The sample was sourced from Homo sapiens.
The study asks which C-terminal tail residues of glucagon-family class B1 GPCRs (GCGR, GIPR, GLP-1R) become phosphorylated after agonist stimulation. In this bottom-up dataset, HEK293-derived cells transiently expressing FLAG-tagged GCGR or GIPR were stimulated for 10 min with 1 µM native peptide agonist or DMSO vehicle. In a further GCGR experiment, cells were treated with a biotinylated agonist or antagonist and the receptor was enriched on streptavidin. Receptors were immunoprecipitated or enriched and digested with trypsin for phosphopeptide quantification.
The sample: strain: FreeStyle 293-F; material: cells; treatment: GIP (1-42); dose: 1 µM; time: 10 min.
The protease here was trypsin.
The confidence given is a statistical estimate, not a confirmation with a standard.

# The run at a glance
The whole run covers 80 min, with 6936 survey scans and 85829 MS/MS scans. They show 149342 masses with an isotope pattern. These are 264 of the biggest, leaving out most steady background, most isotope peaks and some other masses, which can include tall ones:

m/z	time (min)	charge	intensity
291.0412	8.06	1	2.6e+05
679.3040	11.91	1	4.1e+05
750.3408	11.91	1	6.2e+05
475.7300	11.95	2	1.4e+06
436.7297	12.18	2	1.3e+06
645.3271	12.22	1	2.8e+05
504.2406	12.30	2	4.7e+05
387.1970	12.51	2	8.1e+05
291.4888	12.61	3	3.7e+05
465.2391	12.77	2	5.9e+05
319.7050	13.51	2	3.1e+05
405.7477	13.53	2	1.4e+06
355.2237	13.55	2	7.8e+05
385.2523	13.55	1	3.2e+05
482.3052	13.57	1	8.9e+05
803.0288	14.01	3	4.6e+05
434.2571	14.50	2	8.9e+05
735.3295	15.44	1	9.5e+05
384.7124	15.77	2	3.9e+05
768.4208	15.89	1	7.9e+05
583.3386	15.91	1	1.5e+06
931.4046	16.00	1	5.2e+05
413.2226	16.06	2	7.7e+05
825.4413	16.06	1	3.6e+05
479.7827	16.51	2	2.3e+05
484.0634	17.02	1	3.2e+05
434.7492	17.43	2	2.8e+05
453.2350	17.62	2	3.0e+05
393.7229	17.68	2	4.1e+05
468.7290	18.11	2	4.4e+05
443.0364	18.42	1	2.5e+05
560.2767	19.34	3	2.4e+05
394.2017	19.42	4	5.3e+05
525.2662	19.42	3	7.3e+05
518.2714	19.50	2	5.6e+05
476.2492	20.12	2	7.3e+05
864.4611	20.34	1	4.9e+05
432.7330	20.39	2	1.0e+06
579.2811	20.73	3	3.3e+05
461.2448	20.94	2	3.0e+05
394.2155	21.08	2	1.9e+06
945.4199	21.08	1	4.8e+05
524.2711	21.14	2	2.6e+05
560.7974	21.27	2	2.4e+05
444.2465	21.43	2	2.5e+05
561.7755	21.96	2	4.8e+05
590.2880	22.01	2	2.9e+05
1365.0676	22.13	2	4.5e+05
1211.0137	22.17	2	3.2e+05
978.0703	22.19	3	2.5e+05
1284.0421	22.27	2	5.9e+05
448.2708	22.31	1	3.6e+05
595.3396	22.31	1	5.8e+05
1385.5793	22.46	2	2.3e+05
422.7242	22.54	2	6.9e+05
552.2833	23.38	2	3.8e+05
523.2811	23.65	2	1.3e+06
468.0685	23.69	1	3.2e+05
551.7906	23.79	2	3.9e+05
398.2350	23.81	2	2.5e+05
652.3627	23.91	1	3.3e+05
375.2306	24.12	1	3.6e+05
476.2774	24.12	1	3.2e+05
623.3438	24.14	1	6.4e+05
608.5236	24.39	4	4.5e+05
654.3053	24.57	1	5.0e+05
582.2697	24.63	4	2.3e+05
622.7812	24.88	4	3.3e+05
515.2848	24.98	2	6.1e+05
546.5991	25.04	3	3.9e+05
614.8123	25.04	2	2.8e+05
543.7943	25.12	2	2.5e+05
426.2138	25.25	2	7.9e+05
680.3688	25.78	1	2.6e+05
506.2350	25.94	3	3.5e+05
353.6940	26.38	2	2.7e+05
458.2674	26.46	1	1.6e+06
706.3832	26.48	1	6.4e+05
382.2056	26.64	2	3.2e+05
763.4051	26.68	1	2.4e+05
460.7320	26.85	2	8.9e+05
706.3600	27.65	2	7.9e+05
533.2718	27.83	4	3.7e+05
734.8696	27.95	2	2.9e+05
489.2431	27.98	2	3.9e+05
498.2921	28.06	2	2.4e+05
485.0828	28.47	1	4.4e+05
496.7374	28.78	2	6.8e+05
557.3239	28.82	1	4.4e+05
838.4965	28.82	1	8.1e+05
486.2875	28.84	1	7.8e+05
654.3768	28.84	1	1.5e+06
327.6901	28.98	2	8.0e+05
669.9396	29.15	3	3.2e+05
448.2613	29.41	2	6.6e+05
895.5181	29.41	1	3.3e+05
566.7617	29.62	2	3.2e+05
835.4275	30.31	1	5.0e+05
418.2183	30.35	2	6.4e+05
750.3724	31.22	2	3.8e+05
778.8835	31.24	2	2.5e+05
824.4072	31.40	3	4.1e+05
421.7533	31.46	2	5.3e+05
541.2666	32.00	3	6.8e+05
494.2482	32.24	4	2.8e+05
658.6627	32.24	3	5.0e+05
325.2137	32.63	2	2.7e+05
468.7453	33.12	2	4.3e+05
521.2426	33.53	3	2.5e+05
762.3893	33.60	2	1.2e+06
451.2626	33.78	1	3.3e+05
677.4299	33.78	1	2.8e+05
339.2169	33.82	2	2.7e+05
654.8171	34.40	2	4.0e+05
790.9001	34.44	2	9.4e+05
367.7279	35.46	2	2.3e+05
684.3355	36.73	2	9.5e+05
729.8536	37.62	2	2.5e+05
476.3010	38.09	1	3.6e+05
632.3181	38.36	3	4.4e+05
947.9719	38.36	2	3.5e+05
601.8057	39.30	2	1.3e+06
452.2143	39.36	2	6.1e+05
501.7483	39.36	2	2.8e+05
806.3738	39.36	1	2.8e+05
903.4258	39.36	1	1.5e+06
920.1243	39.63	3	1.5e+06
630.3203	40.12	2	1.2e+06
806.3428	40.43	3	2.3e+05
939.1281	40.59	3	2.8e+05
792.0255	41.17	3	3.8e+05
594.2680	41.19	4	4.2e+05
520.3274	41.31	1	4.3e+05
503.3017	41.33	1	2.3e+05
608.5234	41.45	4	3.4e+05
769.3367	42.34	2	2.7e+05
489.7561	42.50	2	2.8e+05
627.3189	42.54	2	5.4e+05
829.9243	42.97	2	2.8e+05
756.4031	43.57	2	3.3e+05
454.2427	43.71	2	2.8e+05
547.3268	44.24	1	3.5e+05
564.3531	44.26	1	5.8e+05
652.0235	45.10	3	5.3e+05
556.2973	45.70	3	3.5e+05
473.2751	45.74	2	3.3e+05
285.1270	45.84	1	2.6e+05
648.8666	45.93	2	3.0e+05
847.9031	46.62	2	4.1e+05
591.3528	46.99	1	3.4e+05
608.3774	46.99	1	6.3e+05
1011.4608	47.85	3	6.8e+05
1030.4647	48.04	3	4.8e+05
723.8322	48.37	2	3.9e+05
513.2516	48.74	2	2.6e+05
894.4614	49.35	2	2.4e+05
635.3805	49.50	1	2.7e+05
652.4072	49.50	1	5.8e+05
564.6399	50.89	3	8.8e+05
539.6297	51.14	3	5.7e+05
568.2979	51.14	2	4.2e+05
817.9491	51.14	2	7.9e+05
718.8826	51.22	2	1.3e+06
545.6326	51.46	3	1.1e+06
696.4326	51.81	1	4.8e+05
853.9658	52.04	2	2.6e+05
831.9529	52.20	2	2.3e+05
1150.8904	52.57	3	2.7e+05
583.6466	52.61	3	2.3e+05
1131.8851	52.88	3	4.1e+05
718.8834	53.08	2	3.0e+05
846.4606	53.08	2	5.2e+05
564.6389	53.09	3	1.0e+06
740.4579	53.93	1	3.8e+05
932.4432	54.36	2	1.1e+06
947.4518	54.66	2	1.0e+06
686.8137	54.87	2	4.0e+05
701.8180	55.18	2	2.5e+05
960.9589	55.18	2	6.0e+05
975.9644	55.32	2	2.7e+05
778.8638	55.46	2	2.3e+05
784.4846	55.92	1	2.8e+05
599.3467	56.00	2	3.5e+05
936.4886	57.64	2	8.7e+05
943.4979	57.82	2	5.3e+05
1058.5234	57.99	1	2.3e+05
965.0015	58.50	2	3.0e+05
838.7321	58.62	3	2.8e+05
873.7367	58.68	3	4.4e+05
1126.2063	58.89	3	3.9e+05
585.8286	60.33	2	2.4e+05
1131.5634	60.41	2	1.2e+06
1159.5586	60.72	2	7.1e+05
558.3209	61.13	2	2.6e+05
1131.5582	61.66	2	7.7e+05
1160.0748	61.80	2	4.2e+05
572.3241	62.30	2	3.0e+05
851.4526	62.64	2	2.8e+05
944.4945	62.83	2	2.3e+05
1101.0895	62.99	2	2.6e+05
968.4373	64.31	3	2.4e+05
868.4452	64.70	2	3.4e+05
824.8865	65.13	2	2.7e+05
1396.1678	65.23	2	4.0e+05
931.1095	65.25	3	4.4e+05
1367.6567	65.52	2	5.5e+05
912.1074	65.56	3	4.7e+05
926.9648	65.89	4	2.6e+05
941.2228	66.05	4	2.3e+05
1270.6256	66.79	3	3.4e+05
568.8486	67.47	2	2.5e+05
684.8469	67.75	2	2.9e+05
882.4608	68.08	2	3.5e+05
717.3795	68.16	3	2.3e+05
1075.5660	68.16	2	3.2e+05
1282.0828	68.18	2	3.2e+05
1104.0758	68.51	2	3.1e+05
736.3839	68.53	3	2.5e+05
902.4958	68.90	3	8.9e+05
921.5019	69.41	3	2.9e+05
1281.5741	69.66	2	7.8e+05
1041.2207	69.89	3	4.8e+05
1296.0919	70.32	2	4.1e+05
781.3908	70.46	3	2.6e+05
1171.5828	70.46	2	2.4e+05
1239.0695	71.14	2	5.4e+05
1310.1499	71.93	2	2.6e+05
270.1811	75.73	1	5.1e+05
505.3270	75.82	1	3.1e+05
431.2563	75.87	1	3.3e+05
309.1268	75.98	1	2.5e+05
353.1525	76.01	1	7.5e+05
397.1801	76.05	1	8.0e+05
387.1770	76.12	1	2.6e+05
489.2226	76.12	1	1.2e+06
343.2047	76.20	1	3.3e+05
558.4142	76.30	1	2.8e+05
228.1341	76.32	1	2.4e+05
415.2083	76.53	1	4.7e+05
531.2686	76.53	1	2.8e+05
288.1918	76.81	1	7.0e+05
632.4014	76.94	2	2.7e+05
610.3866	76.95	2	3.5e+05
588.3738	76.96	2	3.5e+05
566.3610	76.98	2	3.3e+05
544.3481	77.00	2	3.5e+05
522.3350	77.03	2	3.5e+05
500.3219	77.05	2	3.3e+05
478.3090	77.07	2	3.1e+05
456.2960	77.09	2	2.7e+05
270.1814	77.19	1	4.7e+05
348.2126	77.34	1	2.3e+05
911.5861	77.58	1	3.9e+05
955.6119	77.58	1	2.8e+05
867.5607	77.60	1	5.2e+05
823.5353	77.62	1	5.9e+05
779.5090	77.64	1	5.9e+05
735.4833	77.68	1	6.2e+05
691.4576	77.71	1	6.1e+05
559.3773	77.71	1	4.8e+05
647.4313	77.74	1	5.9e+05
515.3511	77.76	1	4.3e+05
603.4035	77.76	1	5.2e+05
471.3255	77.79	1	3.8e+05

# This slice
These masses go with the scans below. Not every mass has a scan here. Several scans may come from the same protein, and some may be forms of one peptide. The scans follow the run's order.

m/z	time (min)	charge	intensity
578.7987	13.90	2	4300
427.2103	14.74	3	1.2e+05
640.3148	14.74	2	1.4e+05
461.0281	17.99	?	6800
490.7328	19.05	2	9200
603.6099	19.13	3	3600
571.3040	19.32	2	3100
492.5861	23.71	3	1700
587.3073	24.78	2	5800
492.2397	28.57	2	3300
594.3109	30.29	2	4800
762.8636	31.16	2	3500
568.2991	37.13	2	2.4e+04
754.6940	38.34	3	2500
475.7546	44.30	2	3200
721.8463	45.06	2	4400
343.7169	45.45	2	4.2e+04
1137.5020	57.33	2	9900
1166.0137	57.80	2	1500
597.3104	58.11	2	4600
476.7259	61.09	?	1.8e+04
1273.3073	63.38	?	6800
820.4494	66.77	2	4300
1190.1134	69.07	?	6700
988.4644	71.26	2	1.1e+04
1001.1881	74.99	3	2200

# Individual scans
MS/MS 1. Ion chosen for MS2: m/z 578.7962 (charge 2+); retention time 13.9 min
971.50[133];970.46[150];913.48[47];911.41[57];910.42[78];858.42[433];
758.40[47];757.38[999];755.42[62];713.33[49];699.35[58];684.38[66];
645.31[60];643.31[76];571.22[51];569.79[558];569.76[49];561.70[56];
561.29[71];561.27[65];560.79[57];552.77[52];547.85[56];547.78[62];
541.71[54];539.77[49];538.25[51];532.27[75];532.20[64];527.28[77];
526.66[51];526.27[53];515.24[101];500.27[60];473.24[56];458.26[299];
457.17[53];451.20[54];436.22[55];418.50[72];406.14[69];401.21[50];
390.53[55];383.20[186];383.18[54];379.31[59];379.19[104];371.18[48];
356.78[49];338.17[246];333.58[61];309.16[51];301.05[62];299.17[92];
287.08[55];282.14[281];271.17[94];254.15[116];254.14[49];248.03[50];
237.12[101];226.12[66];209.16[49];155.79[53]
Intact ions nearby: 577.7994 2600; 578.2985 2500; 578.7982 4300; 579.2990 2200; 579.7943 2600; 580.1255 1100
Leading candidate: [+57.0215]-QITPQQQEK
Probability: 85%
Alternative assignments: -
Fragment ions: 271.17 a2, 282.14 b2-NH3, 299.17 b2, 379.19 y6^2, 515.24 y4-NH3, 532.27 y4, 569.79 precursor-H2O^2, 643.31 y5-NH3, 757.38 y6, 858.42 y7, 971.50 y8

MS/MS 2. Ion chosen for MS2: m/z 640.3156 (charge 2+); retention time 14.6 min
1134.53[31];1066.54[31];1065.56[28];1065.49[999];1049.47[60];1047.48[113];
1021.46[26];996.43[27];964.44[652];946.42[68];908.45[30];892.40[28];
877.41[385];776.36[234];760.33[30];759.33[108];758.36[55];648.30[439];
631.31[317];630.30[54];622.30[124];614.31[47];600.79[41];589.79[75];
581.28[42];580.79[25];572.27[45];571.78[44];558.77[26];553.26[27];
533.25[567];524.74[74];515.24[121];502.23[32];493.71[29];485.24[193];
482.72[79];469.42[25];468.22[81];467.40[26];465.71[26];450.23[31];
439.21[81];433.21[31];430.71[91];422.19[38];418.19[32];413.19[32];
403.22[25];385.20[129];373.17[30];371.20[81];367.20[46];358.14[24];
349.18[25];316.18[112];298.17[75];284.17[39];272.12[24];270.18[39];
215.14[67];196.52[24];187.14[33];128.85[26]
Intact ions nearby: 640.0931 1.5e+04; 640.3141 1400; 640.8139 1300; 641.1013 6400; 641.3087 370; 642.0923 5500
Leading candidate: TLTSTQYNSHK
Probability: 99%
Alternative assignments: -
Fragment ions: 187.14 a2, 215.14 b2, 284.17 y2, 298.17 b3-H2O, 316.18 b3, 371.20 y3, 385.20 b4-H2O, 403.22 b4, 418.19 internal-TSTQ, 439.21 y7^2, 468.22 y4-NH3, 482.72 y8^2, 485.24 y4, 524.74 y9-NH3^2, 533.25 y9^2, 580.79 y10-H2O^2, 581.28 y10-NH3^2, 589.79 y10^2, 614.31 b6-H2O, 630.30 y5-H2O, 631.31 precursor-H2O^2, 648.30 y5, 758.36 y6-H2O, 759.33 y6-NH3, 776.36 y6, 877.41 y7, 892.40 b8-NH3, 946.42 y8-H2O, 964.44 y8, 1047.48 y9-H2O, 1065.49 y9

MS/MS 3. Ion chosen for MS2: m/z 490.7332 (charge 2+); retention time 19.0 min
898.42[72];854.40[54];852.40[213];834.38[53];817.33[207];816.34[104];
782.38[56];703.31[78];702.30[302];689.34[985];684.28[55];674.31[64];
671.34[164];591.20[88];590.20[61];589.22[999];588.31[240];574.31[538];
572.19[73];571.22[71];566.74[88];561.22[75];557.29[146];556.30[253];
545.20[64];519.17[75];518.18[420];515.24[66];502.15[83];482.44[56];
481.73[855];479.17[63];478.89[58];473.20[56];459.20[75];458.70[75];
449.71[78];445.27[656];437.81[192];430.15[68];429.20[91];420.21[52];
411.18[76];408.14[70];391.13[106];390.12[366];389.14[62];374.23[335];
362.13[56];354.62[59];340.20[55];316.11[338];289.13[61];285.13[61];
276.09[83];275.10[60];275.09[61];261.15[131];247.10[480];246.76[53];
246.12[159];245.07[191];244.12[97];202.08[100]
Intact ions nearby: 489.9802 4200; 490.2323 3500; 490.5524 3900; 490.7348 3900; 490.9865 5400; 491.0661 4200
Leading candidate: QYDEALNK
Probability: 99%
Alternative assignments: -
Fragment ions: 244.12 y2-NH3, 245.07 internal-DE, 261.15 y2, 275.10 b2-NH3, 316.11 internal-DEA, 374.23 y3, 389.14 b3-H2O, 390.12 b3-NH3, 429.20 internal-DEAL, 445.27 y4, 479.17 internal-YDEA, 481.73 precursor-H2O^2, 518.18 b4-H2O, 519.17 b4-NH3, 556.30 y5-H2O, 557.29 y5-NH3, 574.31 y5, 589.22 b5-H2O, 590.20 b5-NH3, 671.34 y6-H2O, 689.34 y6, 702.30 b6-H2O, 816.34 b7-H2O, 817.33 b7-NH3, 834.38 y7-H2O, 852.40 y7

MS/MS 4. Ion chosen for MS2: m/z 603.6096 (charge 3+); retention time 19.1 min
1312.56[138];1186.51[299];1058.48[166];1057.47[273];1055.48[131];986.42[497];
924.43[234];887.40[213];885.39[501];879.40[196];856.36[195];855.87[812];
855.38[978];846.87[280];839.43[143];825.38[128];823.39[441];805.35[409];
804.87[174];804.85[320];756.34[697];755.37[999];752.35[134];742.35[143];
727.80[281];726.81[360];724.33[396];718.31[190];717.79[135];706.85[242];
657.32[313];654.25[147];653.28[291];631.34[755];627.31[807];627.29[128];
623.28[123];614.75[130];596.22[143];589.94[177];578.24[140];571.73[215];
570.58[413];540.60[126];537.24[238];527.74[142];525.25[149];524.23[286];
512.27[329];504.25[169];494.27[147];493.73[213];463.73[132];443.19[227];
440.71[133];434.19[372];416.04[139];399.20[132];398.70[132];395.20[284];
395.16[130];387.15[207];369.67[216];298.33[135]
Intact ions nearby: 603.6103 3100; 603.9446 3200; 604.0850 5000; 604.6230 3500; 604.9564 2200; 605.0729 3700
Leading candidate: VTGVHEEATEEDIHDK
Probability: 99%
Alternative assignments: -
Fragment ions: 369.67 y6-H2O^2, 395.20 internal-TGVH, 399.20 y3, 434.19 y7-H2O^2, 443.19 y7^2, 493.73 y8^2, 494.27 b5, 512.27 y4, 627.31 y5, 717.79 y12-H2O^2, 718.31 y12-NH3^2, 726.81 y12^2, 752.35 b7, 756.34 y6, 804.87 y14^2, 823.39 b8, 846.87 y15-NH3^2, 855.38 y15^2, 885.39 y7, 924.43 b9, 986.42 y8, 1057.47 y9, 1186.51 y10

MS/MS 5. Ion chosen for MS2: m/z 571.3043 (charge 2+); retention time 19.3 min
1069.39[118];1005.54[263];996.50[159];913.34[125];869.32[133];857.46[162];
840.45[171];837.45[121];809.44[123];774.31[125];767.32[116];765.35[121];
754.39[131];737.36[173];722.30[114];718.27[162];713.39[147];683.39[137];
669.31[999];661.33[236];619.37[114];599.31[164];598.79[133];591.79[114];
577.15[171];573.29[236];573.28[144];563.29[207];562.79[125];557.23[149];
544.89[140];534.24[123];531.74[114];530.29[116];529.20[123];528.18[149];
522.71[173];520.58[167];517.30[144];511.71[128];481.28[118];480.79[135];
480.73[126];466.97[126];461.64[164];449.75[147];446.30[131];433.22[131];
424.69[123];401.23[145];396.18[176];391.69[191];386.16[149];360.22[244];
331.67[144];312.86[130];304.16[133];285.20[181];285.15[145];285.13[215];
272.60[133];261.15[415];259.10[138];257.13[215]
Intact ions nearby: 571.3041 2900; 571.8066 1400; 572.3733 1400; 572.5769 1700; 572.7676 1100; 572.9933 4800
Leading candidate: HFQQQLVNK
Probability: 90%
Alternative assignments: -
Fragment ions: 257.13 a2, 261.15 y2, 360.22 y3, 562.79 precursor-NH3^2, 669.31 b5, 840.45 y7-NH3

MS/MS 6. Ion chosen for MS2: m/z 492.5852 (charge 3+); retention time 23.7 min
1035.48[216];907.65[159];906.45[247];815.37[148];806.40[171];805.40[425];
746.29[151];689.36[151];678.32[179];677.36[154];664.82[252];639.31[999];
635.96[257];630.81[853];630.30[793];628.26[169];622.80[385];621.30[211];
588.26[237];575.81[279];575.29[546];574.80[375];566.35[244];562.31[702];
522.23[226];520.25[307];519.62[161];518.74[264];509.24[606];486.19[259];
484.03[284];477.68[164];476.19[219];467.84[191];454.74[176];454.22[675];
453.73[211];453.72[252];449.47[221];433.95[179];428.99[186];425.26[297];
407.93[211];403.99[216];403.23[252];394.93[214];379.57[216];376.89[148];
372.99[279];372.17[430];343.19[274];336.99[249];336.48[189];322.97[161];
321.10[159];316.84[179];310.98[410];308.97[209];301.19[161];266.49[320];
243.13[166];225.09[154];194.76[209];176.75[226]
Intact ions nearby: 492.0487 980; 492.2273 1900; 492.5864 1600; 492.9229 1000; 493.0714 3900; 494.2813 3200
Leading candidate: VVELETQDHIHR
Probability: 99%
Alternative assignments: -
Fragment ions: 372.17 internal-ELE, 425.26 y3, 453.73 y7^2, 509.24 y8-H2O^2, 562.31 y4, 574.80 y9^2, 630.30 y10-H2O^2, 630.81 y10-NH3^2, 639.31 y10^2, 677.36 y5, 805.40 y6, 906.45 y7, 1035.48 y8

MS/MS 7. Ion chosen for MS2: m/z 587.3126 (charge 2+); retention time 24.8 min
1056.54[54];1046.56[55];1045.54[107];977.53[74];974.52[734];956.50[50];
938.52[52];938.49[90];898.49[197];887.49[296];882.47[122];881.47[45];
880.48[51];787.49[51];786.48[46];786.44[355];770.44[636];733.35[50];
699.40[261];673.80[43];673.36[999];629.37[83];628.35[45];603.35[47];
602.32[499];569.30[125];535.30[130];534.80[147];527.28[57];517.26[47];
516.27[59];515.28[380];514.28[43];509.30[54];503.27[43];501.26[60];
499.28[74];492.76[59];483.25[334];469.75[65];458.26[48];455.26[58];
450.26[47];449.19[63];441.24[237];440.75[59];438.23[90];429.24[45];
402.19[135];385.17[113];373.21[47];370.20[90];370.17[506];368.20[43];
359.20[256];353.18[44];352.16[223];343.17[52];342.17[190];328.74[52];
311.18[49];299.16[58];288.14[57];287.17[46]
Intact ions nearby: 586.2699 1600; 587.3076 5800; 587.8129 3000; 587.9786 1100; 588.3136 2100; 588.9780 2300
Leading candidate: AQSTIRQLQE
Probability: 98%
Alternative assignments: -
Fragment ions: 370.17 b4-H2O, 370.20 internal-QLQ, 440.75 b8-H2O^2, 441.24 b8-NH3^2, 483.25 b5-H2O, 501.26 b5, 517.26 y4, 673.36 y5, 786.44 y6, 881.47 b8-NH3, 887.49 y7, 956.50 y8-H2O, 974.52 y8

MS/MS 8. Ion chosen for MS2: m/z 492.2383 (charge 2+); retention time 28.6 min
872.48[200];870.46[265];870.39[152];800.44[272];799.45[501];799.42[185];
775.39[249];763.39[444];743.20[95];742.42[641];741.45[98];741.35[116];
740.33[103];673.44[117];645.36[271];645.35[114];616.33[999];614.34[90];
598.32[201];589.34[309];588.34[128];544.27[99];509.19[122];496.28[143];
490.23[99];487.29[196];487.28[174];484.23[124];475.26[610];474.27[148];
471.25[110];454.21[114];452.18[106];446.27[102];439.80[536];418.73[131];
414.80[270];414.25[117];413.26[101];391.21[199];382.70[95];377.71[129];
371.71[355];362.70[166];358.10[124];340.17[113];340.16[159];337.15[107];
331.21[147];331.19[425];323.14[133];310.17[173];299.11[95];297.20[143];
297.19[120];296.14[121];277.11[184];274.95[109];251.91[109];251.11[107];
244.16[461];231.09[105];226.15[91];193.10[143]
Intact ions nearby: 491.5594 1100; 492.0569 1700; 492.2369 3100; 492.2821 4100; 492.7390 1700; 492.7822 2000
Leading candidate: [+57.0215]-YFEGVSPK
Probability: 90%
Alternative assignments: -
Fragment ions: 193.10 a1, 226.15 y2-H2O, 244.16 y2, 331.19 y3, 340.17 a2, 487.29 y5, 598.32 y6-H2O, 616.33 y6, 740.33 b6, 763.39 y7

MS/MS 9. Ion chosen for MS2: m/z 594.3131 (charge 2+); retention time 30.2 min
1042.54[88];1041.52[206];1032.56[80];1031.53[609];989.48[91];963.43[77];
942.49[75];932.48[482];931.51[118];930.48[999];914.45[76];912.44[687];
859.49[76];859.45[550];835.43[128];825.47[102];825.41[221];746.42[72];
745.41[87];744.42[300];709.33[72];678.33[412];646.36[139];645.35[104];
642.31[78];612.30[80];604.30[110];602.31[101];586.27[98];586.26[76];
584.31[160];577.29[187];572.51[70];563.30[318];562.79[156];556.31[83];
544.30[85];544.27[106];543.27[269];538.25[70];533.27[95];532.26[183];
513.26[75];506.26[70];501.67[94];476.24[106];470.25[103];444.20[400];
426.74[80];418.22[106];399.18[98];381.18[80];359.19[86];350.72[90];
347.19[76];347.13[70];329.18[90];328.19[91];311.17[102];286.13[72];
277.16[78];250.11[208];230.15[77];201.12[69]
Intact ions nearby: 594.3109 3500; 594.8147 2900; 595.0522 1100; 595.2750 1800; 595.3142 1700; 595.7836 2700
Leading candidate: [+57.0215]-VTADVINAAEK
Probability: 90%
Alternative assignments: -
Fragment ions: 230.15 a2, 311.17 b3-H2O, 329.18 b3, 347.19 y3, 418.22 y4, 444.20 b4, 532.26 y5, 543.27 b5, 645.35 y6, 744.42 y7, 859.45 y8, 930.48 y9, 1031.53 y10, 1041.52 b10

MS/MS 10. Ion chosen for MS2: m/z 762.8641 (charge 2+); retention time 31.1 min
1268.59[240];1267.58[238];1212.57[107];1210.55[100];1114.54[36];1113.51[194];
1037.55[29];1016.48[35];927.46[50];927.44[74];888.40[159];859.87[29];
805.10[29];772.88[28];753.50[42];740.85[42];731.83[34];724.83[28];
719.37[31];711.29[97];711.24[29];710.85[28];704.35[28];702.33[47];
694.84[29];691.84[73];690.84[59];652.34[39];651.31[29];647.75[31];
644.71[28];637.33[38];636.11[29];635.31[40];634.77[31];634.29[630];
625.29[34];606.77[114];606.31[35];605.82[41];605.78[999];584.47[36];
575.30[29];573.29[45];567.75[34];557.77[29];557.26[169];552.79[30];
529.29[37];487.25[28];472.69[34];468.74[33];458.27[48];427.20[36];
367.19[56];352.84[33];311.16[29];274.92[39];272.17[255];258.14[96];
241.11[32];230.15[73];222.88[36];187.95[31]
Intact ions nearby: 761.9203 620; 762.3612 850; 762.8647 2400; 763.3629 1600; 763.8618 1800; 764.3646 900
Leading candidate: unknown

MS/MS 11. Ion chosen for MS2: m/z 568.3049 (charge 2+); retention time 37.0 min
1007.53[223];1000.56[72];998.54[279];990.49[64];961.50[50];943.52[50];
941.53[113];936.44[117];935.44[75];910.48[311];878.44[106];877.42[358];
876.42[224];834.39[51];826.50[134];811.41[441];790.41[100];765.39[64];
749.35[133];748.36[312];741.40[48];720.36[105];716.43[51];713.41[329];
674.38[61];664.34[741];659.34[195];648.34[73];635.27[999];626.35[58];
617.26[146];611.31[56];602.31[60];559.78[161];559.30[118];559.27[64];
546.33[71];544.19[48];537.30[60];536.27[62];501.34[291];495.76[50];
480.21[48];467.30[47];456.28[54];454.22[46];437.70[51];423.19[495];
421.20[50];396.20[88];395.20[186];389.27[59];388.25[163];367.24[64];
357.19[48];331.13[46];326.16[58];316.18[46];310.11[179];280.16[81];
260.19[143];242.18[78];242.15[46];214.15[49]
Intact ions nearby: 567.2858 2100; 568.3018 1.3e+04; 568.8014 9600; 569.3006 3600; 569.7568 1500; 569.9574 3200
Leading candidate: HGDLPDIQIK
Probability: 99%
Alternative assignments: -
Fragment ions: 242.18 y2-H2O, 260.19 y2, 310.11 b3, 388.25 y3, 395.20 a4, 423.19 b4, 454.22 internal-PDIQ, 501.34 y4, 559.30 precursor-H2O^2, 617.26 b6-H2O, 635.27 b6, 713.41 y6, 720.36 a7, 748.36 b7, 826.50 y7, 876.42 b8, 941.53 y8, 998.54 y9

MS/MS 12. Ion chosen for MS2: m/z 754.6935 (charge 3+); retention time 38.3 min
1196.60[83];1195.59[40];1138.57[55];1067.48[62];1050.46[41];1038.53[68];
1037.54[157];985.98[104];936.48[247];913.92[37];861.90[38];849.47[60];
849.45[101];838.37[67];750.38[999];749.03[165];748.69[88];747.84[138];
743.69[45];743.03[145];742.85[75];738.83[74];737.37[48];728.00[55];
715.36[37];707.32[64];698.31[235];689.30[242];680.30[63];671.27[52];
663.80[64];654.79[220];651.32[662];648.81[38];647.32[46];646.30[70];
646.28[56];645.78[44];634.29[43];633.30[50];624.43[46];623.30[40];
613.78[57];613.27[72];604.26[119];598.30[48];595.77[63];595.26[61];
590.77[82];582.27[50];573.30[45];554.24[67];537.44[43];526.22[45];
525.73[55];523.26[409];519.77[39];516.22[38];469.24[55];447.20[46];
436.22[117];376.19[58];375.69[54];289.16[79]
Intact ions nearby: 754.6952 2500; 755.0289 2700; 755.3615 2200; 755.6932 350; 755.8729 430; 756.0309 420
Leading candidate: [+57.0215]-EYTC[+57.0215]KVTQGTTSVVQSFNR
Probability: 55%
Alternative assignments: E[+57.0215]YTC[+57.0215]KVTQGTTSVVQSFNR (10%); EYTC[+57.0215]K[+57.0215]VTQGTTSVVQSFNR (5%)
Fragment ions for the leading candidate: 289.16 y2, 375.69 y6^2, 436.22 y3, 523.26 y4, 525.73 b8-NH3^2, 554.24 b9-NH3^2, 598.30 y11^2, 604.26 b10-H2O^2, 613.27 b10^2, 633.30 y5-H2O, 634.29 y5-NH3, 651.32 y5, 654.79 b11-H2O^2, 663.80 b11^2, 698.31 b12-H2O^2, 707.32 b12^2, 747.84 b13-H2O^2, 748.69 precursor-H2O^3, 749.03 precursor-NH3^3, 750.38 y6, 838.37 b6, 849.45 y7, 861.90 b15-NH3^2, 913.92 b16^2, 936.48 y8, 1037.54 y9, 1038.53 y18^2, 1050.46 b8-NH3, 1067.48 b8, 1138.57 y10, 1195.59 y11

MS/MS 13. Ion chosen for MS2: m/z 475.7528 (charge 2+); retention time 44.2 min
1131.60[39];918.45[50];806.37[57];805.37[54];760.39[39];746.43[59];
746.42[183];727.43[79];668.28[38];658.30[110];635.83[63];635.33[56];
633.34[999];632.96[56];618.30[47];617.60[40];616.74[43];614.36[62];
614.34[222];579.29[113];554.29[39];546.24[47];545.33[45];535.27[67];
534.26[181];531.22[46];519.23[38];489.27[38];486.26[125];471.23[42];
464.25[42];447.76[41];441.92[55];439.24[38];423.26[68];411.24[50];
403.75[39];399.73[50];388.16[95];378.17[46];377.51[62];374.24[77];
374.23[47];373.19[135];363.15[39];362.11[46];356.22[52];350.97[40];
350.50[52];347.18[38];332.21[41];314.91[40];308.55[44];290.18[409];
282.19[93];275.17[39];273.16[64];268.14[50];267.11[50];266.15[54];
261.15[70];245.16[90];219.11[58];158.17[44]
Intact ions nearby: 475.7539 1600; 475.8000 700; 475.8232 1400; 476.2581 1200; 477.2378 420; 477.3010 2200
Leading candidate: [+57.0215]-FIVC[+57.0215]LNK
Probability: 90%
Alternative assignments: -
Fragment ions: 261.15 y2, 290.18 a2, 373.19 internal-IVC[+57.0215], 374.24 y3, 388.16 internal-C[+57.0215]LN, 534.26 y4, 633.34 y5, 746.42 y6

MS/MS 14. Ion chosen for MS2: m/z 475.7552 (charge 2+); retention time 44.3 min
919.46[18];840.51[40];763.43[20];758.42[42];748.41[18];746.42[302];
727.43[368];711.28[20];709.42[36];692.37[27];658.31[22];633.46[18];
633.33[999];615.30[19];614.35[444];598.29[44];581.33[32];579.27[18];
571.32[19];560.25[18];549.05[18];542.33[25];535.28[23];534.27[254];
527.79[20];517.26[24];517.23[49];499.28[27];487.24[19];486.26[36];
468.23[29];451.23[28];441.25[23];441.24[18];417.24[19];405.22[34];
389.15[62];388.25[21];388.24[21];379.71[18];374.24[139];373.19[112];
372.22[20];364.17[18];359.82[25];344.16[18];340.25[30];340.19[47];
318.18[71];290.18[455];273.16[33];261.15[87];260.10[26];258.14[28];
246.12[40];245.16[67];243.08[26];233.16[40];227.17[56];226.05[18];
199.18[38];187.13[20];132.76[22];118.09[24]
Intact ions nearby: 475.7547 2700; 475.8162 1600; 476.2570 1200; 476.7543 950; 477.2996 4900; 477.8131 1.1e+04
The same precursor as scan 13 and at about the same time. Shared peaks include scan 13's y2, y3, y4, y5 and y6.
Leading candidate: [+57.0215]-FIVC[+57.0215]LNK
Probability: 85%
Alternative assignments: -
Fragment ions: 261.15 y2, 290.18 a2, 318.18 b2, 373.19 internal-IVC[+57.0215], 374.24 y3, 417.24 b3, 517.23 y4-NH3, 534.27 y4, 633.33 y5, 746.42 y6

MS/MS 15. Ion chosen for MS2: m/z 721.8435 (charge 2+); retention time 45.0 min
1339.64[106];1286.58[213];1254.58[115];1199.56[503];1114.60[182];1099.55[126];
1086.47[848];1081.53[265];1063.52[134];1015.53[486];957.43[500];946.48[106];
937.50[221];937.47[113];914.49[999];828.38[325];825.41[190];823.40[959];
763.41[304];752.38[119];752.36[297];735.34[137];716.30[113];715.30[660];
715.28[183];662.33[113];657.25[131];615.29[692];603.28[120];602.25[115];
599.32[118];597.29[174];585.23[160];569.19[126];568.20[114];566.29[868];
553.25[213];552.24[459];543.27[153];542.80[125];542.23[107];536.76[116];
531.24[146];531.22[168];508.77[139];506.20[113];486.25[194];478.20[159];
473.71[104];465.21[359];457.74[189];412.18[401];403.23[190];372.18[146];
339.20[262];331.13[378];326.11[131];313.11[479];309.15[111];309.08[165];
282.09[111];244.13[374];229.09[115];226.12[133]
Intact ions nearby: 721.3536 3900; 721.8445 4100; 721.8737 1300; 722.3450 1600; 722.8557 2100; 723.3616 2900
Leading candidate: [+57.0215]-VSLEEIYSGC[+57.0215]TK
Probability: 85%
Alternative assignments: -
Fragment ions: 226.12 b2-H2O, 244.13 b2, 339.20 b3-H2O, 465.21 y4, 486.25 b4, 552.24 y5, 597.29 b5-H2O, 615.29 b5, 715.30 y6, 828.38 y7, 957.43 y8, 1086.47 y9, 1199.56 y10, 1286.58 y11

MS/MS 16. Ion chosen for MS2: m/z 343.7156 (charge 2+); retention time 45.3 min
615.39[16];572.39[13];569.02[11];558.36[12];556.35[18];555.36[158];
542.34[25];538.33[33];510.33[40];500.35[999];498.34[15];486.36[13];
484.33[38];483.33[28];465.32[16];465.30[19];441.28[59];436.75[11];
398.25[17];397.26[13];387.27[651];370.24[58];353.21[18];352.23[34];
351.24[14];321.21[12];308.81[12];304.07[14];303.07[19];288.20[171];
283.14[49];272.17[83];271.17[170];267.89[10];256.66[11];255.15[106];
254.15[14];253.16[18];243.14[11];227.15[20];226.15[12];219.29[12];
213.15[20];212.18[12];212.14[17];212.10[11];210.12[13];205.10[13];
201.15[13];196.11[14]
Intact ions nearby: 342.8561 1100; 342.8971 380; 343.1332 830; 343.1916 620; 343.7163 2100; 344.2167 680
Leading candidate: KGGGVIR
Probability: 75%
Alternative assignments: -
Fragment ions: 243.14 b3, 256.66 b6^2, 271.17 y2-NH3, 283.14 b4-NH3, 288.20 y2, 370.24 y3-NH3, 387.27 y3

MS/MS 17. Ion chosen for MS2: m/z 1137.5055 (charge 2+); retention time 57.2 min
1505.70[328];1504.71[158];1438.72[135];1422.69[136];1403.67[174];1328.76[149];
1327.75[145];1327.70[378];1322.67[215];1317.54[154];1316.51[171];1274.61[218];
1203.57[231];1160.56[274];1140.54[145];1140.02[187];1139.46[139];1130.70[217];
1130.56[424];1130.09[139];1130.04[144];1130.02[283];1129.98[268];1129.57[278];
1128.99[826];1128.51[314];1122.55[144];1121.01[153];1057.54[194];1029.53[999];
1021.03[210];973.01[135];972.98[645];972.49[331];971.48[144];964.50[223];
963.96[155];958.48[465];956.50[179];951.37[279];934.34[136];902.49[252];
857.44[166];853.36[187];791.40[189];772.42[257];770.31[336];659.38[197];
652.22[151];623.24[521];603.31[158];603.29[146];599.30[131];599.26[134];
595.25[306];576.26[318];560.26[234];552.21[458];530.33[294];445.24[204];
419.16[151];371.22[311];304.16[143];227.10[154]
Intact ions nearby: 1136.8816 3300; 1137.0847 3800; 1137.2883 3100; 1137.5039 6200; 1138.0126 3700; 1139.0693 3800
Leading candidate: LC[+57.0215]YDAFTENMAGENQLLER
Probability: 99%
Alternative assignments: -
Fragment ions: 304.16 y2, 419.16 b3-H2O, 530.33 y4, 552.21 b4, 595.25 a5, 623.24 b5, 770.31 b6, 772.42 y6, 853.36 b7-H2O, 958.48 y8, 1029.53 y9, 1128.51 precursor-H2O^2, 1128.99 precursor-NH3^2, 1160.56 y10, 1274.61 y11, 1316.51 b11, 1403.67 y12, 1504.71 y13

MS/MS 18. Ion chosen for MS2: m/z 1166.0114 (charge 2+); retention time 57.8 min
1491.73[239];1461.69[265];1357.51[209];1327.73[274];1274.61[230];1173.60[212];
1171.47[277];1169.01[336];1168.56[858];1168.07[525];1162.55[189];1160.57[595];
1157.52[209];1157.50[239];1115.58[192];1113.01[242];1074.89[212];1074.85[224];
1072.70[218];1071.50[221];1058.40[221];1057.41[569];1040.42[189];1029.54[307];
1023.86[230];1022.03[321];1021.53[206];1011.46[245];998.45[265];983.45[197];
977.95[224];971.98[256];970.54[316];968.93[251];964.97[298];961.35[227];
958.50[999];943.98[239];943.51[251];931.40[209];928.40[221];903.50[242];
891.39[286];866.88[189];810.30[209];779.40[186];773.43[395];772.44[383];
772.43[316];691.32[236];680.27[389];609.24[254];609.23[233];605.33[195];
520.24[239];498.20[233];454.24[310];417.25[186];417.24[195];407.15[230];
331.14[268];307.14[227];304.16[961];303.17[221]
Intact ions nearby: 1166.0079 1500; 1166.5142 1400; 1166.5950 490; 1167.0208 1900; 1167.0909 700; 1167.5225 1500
Against scan 17, the neutral mass is about 57.01 Da heavier. Recurring here: scan 17's y2, y6, y8, y9, y10 and y11. Moved by the same mass: scan 17's b4 to 609.23, b5 to 680.27.
Leading candidate: [+57.0215]-LC[+57.0215]YDAFTENMAGENQLLER
Probability: 90%
Alternative assignments: -
Fragment ions: 304.16 y2, 331.14 b2, 417.25 y3, 609.23 b4, 680.27 b5, 772.43 y6, 928.40 b7, 958.50 y8, 1029.54 y9, 1057.41 b8, 1157.52 precursor-NH3^2, 1160.57 y10, 1171.47 b9, 1274.61 y11

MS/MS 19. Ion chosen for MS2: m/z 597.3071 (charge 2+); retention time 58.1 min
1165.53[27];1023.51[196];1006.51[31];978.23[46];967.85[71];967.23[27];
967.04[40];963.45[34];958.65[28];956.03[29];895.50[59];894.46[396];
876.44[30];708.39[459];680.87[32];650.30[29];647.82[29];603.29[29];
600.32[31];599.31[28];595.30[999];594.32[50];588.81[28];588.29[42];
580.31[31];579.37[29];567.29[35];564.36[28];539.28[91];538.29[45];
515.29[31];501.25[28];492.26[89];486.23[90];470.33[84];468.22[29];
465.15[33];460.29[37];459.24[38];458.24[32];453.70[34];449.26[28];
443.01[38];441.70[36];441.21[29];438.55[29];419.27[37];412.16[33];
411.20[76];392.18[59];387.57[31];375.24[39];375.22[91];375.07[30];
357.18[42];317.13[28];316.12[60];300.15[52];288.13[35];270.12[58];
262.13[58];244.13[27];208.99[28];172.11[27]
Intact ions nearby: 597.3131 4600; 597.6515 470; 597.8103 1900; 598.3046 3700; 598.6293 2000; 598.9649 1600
Leading candidate: GLEWLVSLYN
Probability: 30%
Alternative assignments: -
Fragment ions: 300.15 b3, 392.18 y3-NH3, 458.24 a4, 468.22 b4-H2O, 486.23 b4, 588.29 precursor-H2O^2, 588.81 precursor-NH3^2, 595.30 y5, 599.31 b5, 708.39 y6, 876.44 y7-H2O, 894.46 y7, 1023.51 y8

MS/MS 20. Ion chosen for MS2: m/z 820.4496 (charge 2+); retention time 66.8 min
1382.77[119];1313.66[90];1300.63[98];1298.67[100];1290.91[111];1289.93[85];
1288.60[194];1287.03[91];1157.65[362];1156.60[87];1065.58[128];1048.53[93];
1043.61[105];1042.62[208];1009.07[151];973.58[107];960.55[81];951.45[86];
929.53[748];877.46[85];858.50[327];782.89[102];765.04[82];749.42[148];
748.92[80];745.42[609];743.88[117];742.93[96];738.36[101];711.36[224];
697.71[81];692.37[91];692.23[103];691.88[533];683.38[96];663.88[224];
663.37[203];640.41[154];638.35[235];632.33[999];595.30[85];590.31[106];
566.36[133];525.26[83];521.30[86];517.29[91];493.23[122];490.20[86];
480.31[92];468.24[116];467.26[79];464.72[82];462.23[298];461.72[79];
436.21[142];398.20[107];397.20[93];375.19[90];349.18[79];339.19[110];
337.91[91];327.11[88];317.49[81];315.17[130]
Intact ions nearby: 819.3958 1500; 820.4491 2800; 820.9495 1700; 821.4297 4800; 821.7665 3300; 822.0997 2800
Leading candidate: SGLGPADLALLGLSAER
Probability: 99%
Alternative assignments: -
Fragment ions: 315.17 b4, 375.19 y3, 462.23 y4, 632.33 y6, 663.37 y13^2, 663.88 y13^2 M+1, 683.38 y14-NH3^2, 691.88 y14^2, 711.36 b8, 745.42 y7, 858.50 y8, 877.46 b10-H2O, 929.53 y9, 1042.62 y10, 1065.58 b12, 1157.65 y11, 1382.77 y14

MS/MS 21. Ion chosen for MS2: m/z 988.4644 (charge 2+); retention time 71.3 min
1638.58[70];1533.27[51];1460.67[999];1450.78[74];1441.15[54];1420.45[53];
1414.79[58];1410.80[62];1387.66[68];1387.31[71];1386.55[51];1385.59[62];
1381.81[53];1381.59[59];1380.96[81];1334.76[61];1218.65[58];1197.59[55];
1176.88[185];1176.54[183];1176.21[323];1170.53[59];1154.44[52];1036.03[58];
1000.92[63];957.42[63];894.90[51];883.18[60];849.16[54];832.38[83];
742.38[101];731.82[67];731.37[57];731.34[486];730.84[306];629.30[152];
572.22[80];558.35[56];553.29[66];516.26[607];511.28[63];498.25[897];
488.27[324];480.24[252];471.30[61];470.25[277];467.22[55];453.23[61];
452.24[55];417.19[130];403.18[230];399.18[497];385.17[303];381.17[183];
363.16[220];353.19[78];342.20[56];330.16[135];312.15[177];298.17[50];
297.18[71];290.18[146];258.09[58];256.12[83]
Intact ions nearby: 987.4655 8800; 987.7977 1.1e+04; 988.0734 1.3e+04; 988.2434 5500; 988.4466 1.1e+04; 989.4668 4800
Leading candidate: EISSVPC[+57.0215]WQFISWISH
Probability: 85%
Alternative assignments: -
Fragment ions: 258.09 internal-PC[+57.0215], 312.15 b3-H2O, 330.16 b3, 399.18 b4-H2O, 417.19 b4, 488.27 a5, 498.25 b5-H2O, 516.26 b5, 572.22 internal-PC[+57.0215]WQ, 629.30 y5, 730.84 y11^2, 731.34 y11^2 M+1, 742.38 y6, 832.38 internal-PC[+57.0215]WQFI, 1460.67 y11

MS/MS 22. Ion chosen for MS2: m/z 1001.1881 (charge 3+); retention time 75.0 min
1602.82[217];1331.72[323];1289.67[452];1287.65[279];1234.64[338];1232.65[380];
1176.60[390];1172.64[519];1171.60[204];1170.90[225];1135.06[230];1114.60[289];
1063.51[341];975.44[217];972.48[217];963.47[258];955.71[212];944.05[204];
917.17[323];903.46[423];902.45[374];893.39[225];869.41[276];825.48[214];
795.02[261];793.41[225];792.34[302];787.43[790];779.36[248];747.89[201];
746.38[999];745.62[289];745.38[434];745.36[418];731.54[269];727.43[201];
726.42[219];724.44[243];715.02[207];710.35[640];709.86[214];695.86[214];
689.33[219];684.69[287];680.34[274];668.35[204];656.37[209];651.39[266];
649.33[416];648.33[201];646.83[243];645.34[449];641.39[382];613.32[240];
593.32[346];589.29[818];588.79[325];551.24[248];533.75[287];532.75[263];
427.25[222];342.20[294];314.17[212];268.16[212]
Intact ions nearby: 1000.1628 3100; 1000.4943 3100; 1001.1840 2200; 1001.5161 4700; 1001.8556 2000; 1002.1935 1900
Leading candidate: unidentified

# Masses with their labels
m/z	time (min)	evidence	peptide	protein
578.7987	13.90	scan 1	[+57.0215]-QITPQQQEK	PRKDC
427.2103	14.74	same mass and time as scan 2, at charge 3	TLTSTQYNSHK	-
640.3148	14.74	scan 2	TLTSTQYNSHK	-
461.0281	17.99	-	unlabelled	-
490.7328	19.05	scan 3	QYDEALNK	PRKDC
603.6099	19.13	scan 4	VTGVHEEATEEDIHDK	RBM8A
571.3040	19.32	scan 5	HFQQQLVNK	FASTKD1
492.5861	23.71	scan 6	VVELETQDHIHR	EVI5L
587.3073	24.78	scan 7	AQSTIRQLQE	EVI5L
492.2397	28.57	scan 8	[+57.0215]-YFEGVSPK	PRKDC
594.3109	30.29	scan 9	[+57.0215]-VTADVINAAEK	PHGDH
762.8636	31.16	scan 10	unlabelled	-
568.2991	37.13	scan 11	HGDLPDIQIK	PRKDC
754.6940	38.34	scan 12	[+57.0215]-EYTC[+57.0215]KVTQGTTSVVQSFNR (uncertain)	-
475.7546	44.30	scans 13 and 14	[+57.0215]-FIVC[+57.0215]LNK	PRKDC
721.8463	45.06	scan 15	[+57.0215]-VSLEEIYSGC[+57.0215]TK	DNAJB1 (or a close relative)
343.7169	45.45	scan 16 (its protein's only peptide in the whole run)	KGGGVIR (uncertain)	B3GNTL1, if the peptide is right (rests on one peptide)
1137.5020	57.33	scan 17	LC[+57.0215]YDAFTENMAGENQLLER	PRKDC
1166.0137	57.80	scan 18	[+57.0215]-LC[+57.0215]YDAFTENMAGENQLLER	PRKDC
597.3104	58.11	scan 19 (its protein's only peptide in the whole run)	GLEWLVSLYN (only a guess)	SMARCA4, if the peptide is right (rests on one peptide)
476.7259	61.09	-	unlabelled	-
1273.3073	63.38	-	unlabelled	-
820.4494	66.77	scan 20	SGLGPADLALLGLSAER	EEF1D
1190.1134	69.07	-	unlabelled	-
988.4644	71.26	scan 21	EISSVPC[+57.0215]WQFISWISH	PRKDC
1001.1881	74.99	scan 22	unlabelled	-

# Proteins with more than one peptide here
- Scans 1, 3, 8, 11, 13, 14, 17, 18 and 21: 7 peptides of DNA-dependent protein kinase catalytic subunit (PRKDC, P78527). These scans cover residues 682-689, 1043-1051, 1918-1936, 2360-2366, 2777-2786, 2971-2978 and 3486-3501 of its 4128 residues.
- Scans 6 and 7: 2 peptides of EVI5-like protein (EVI5L, Q96CN4). These scans cover residues 436-445 and 583-594 of its 794 residues.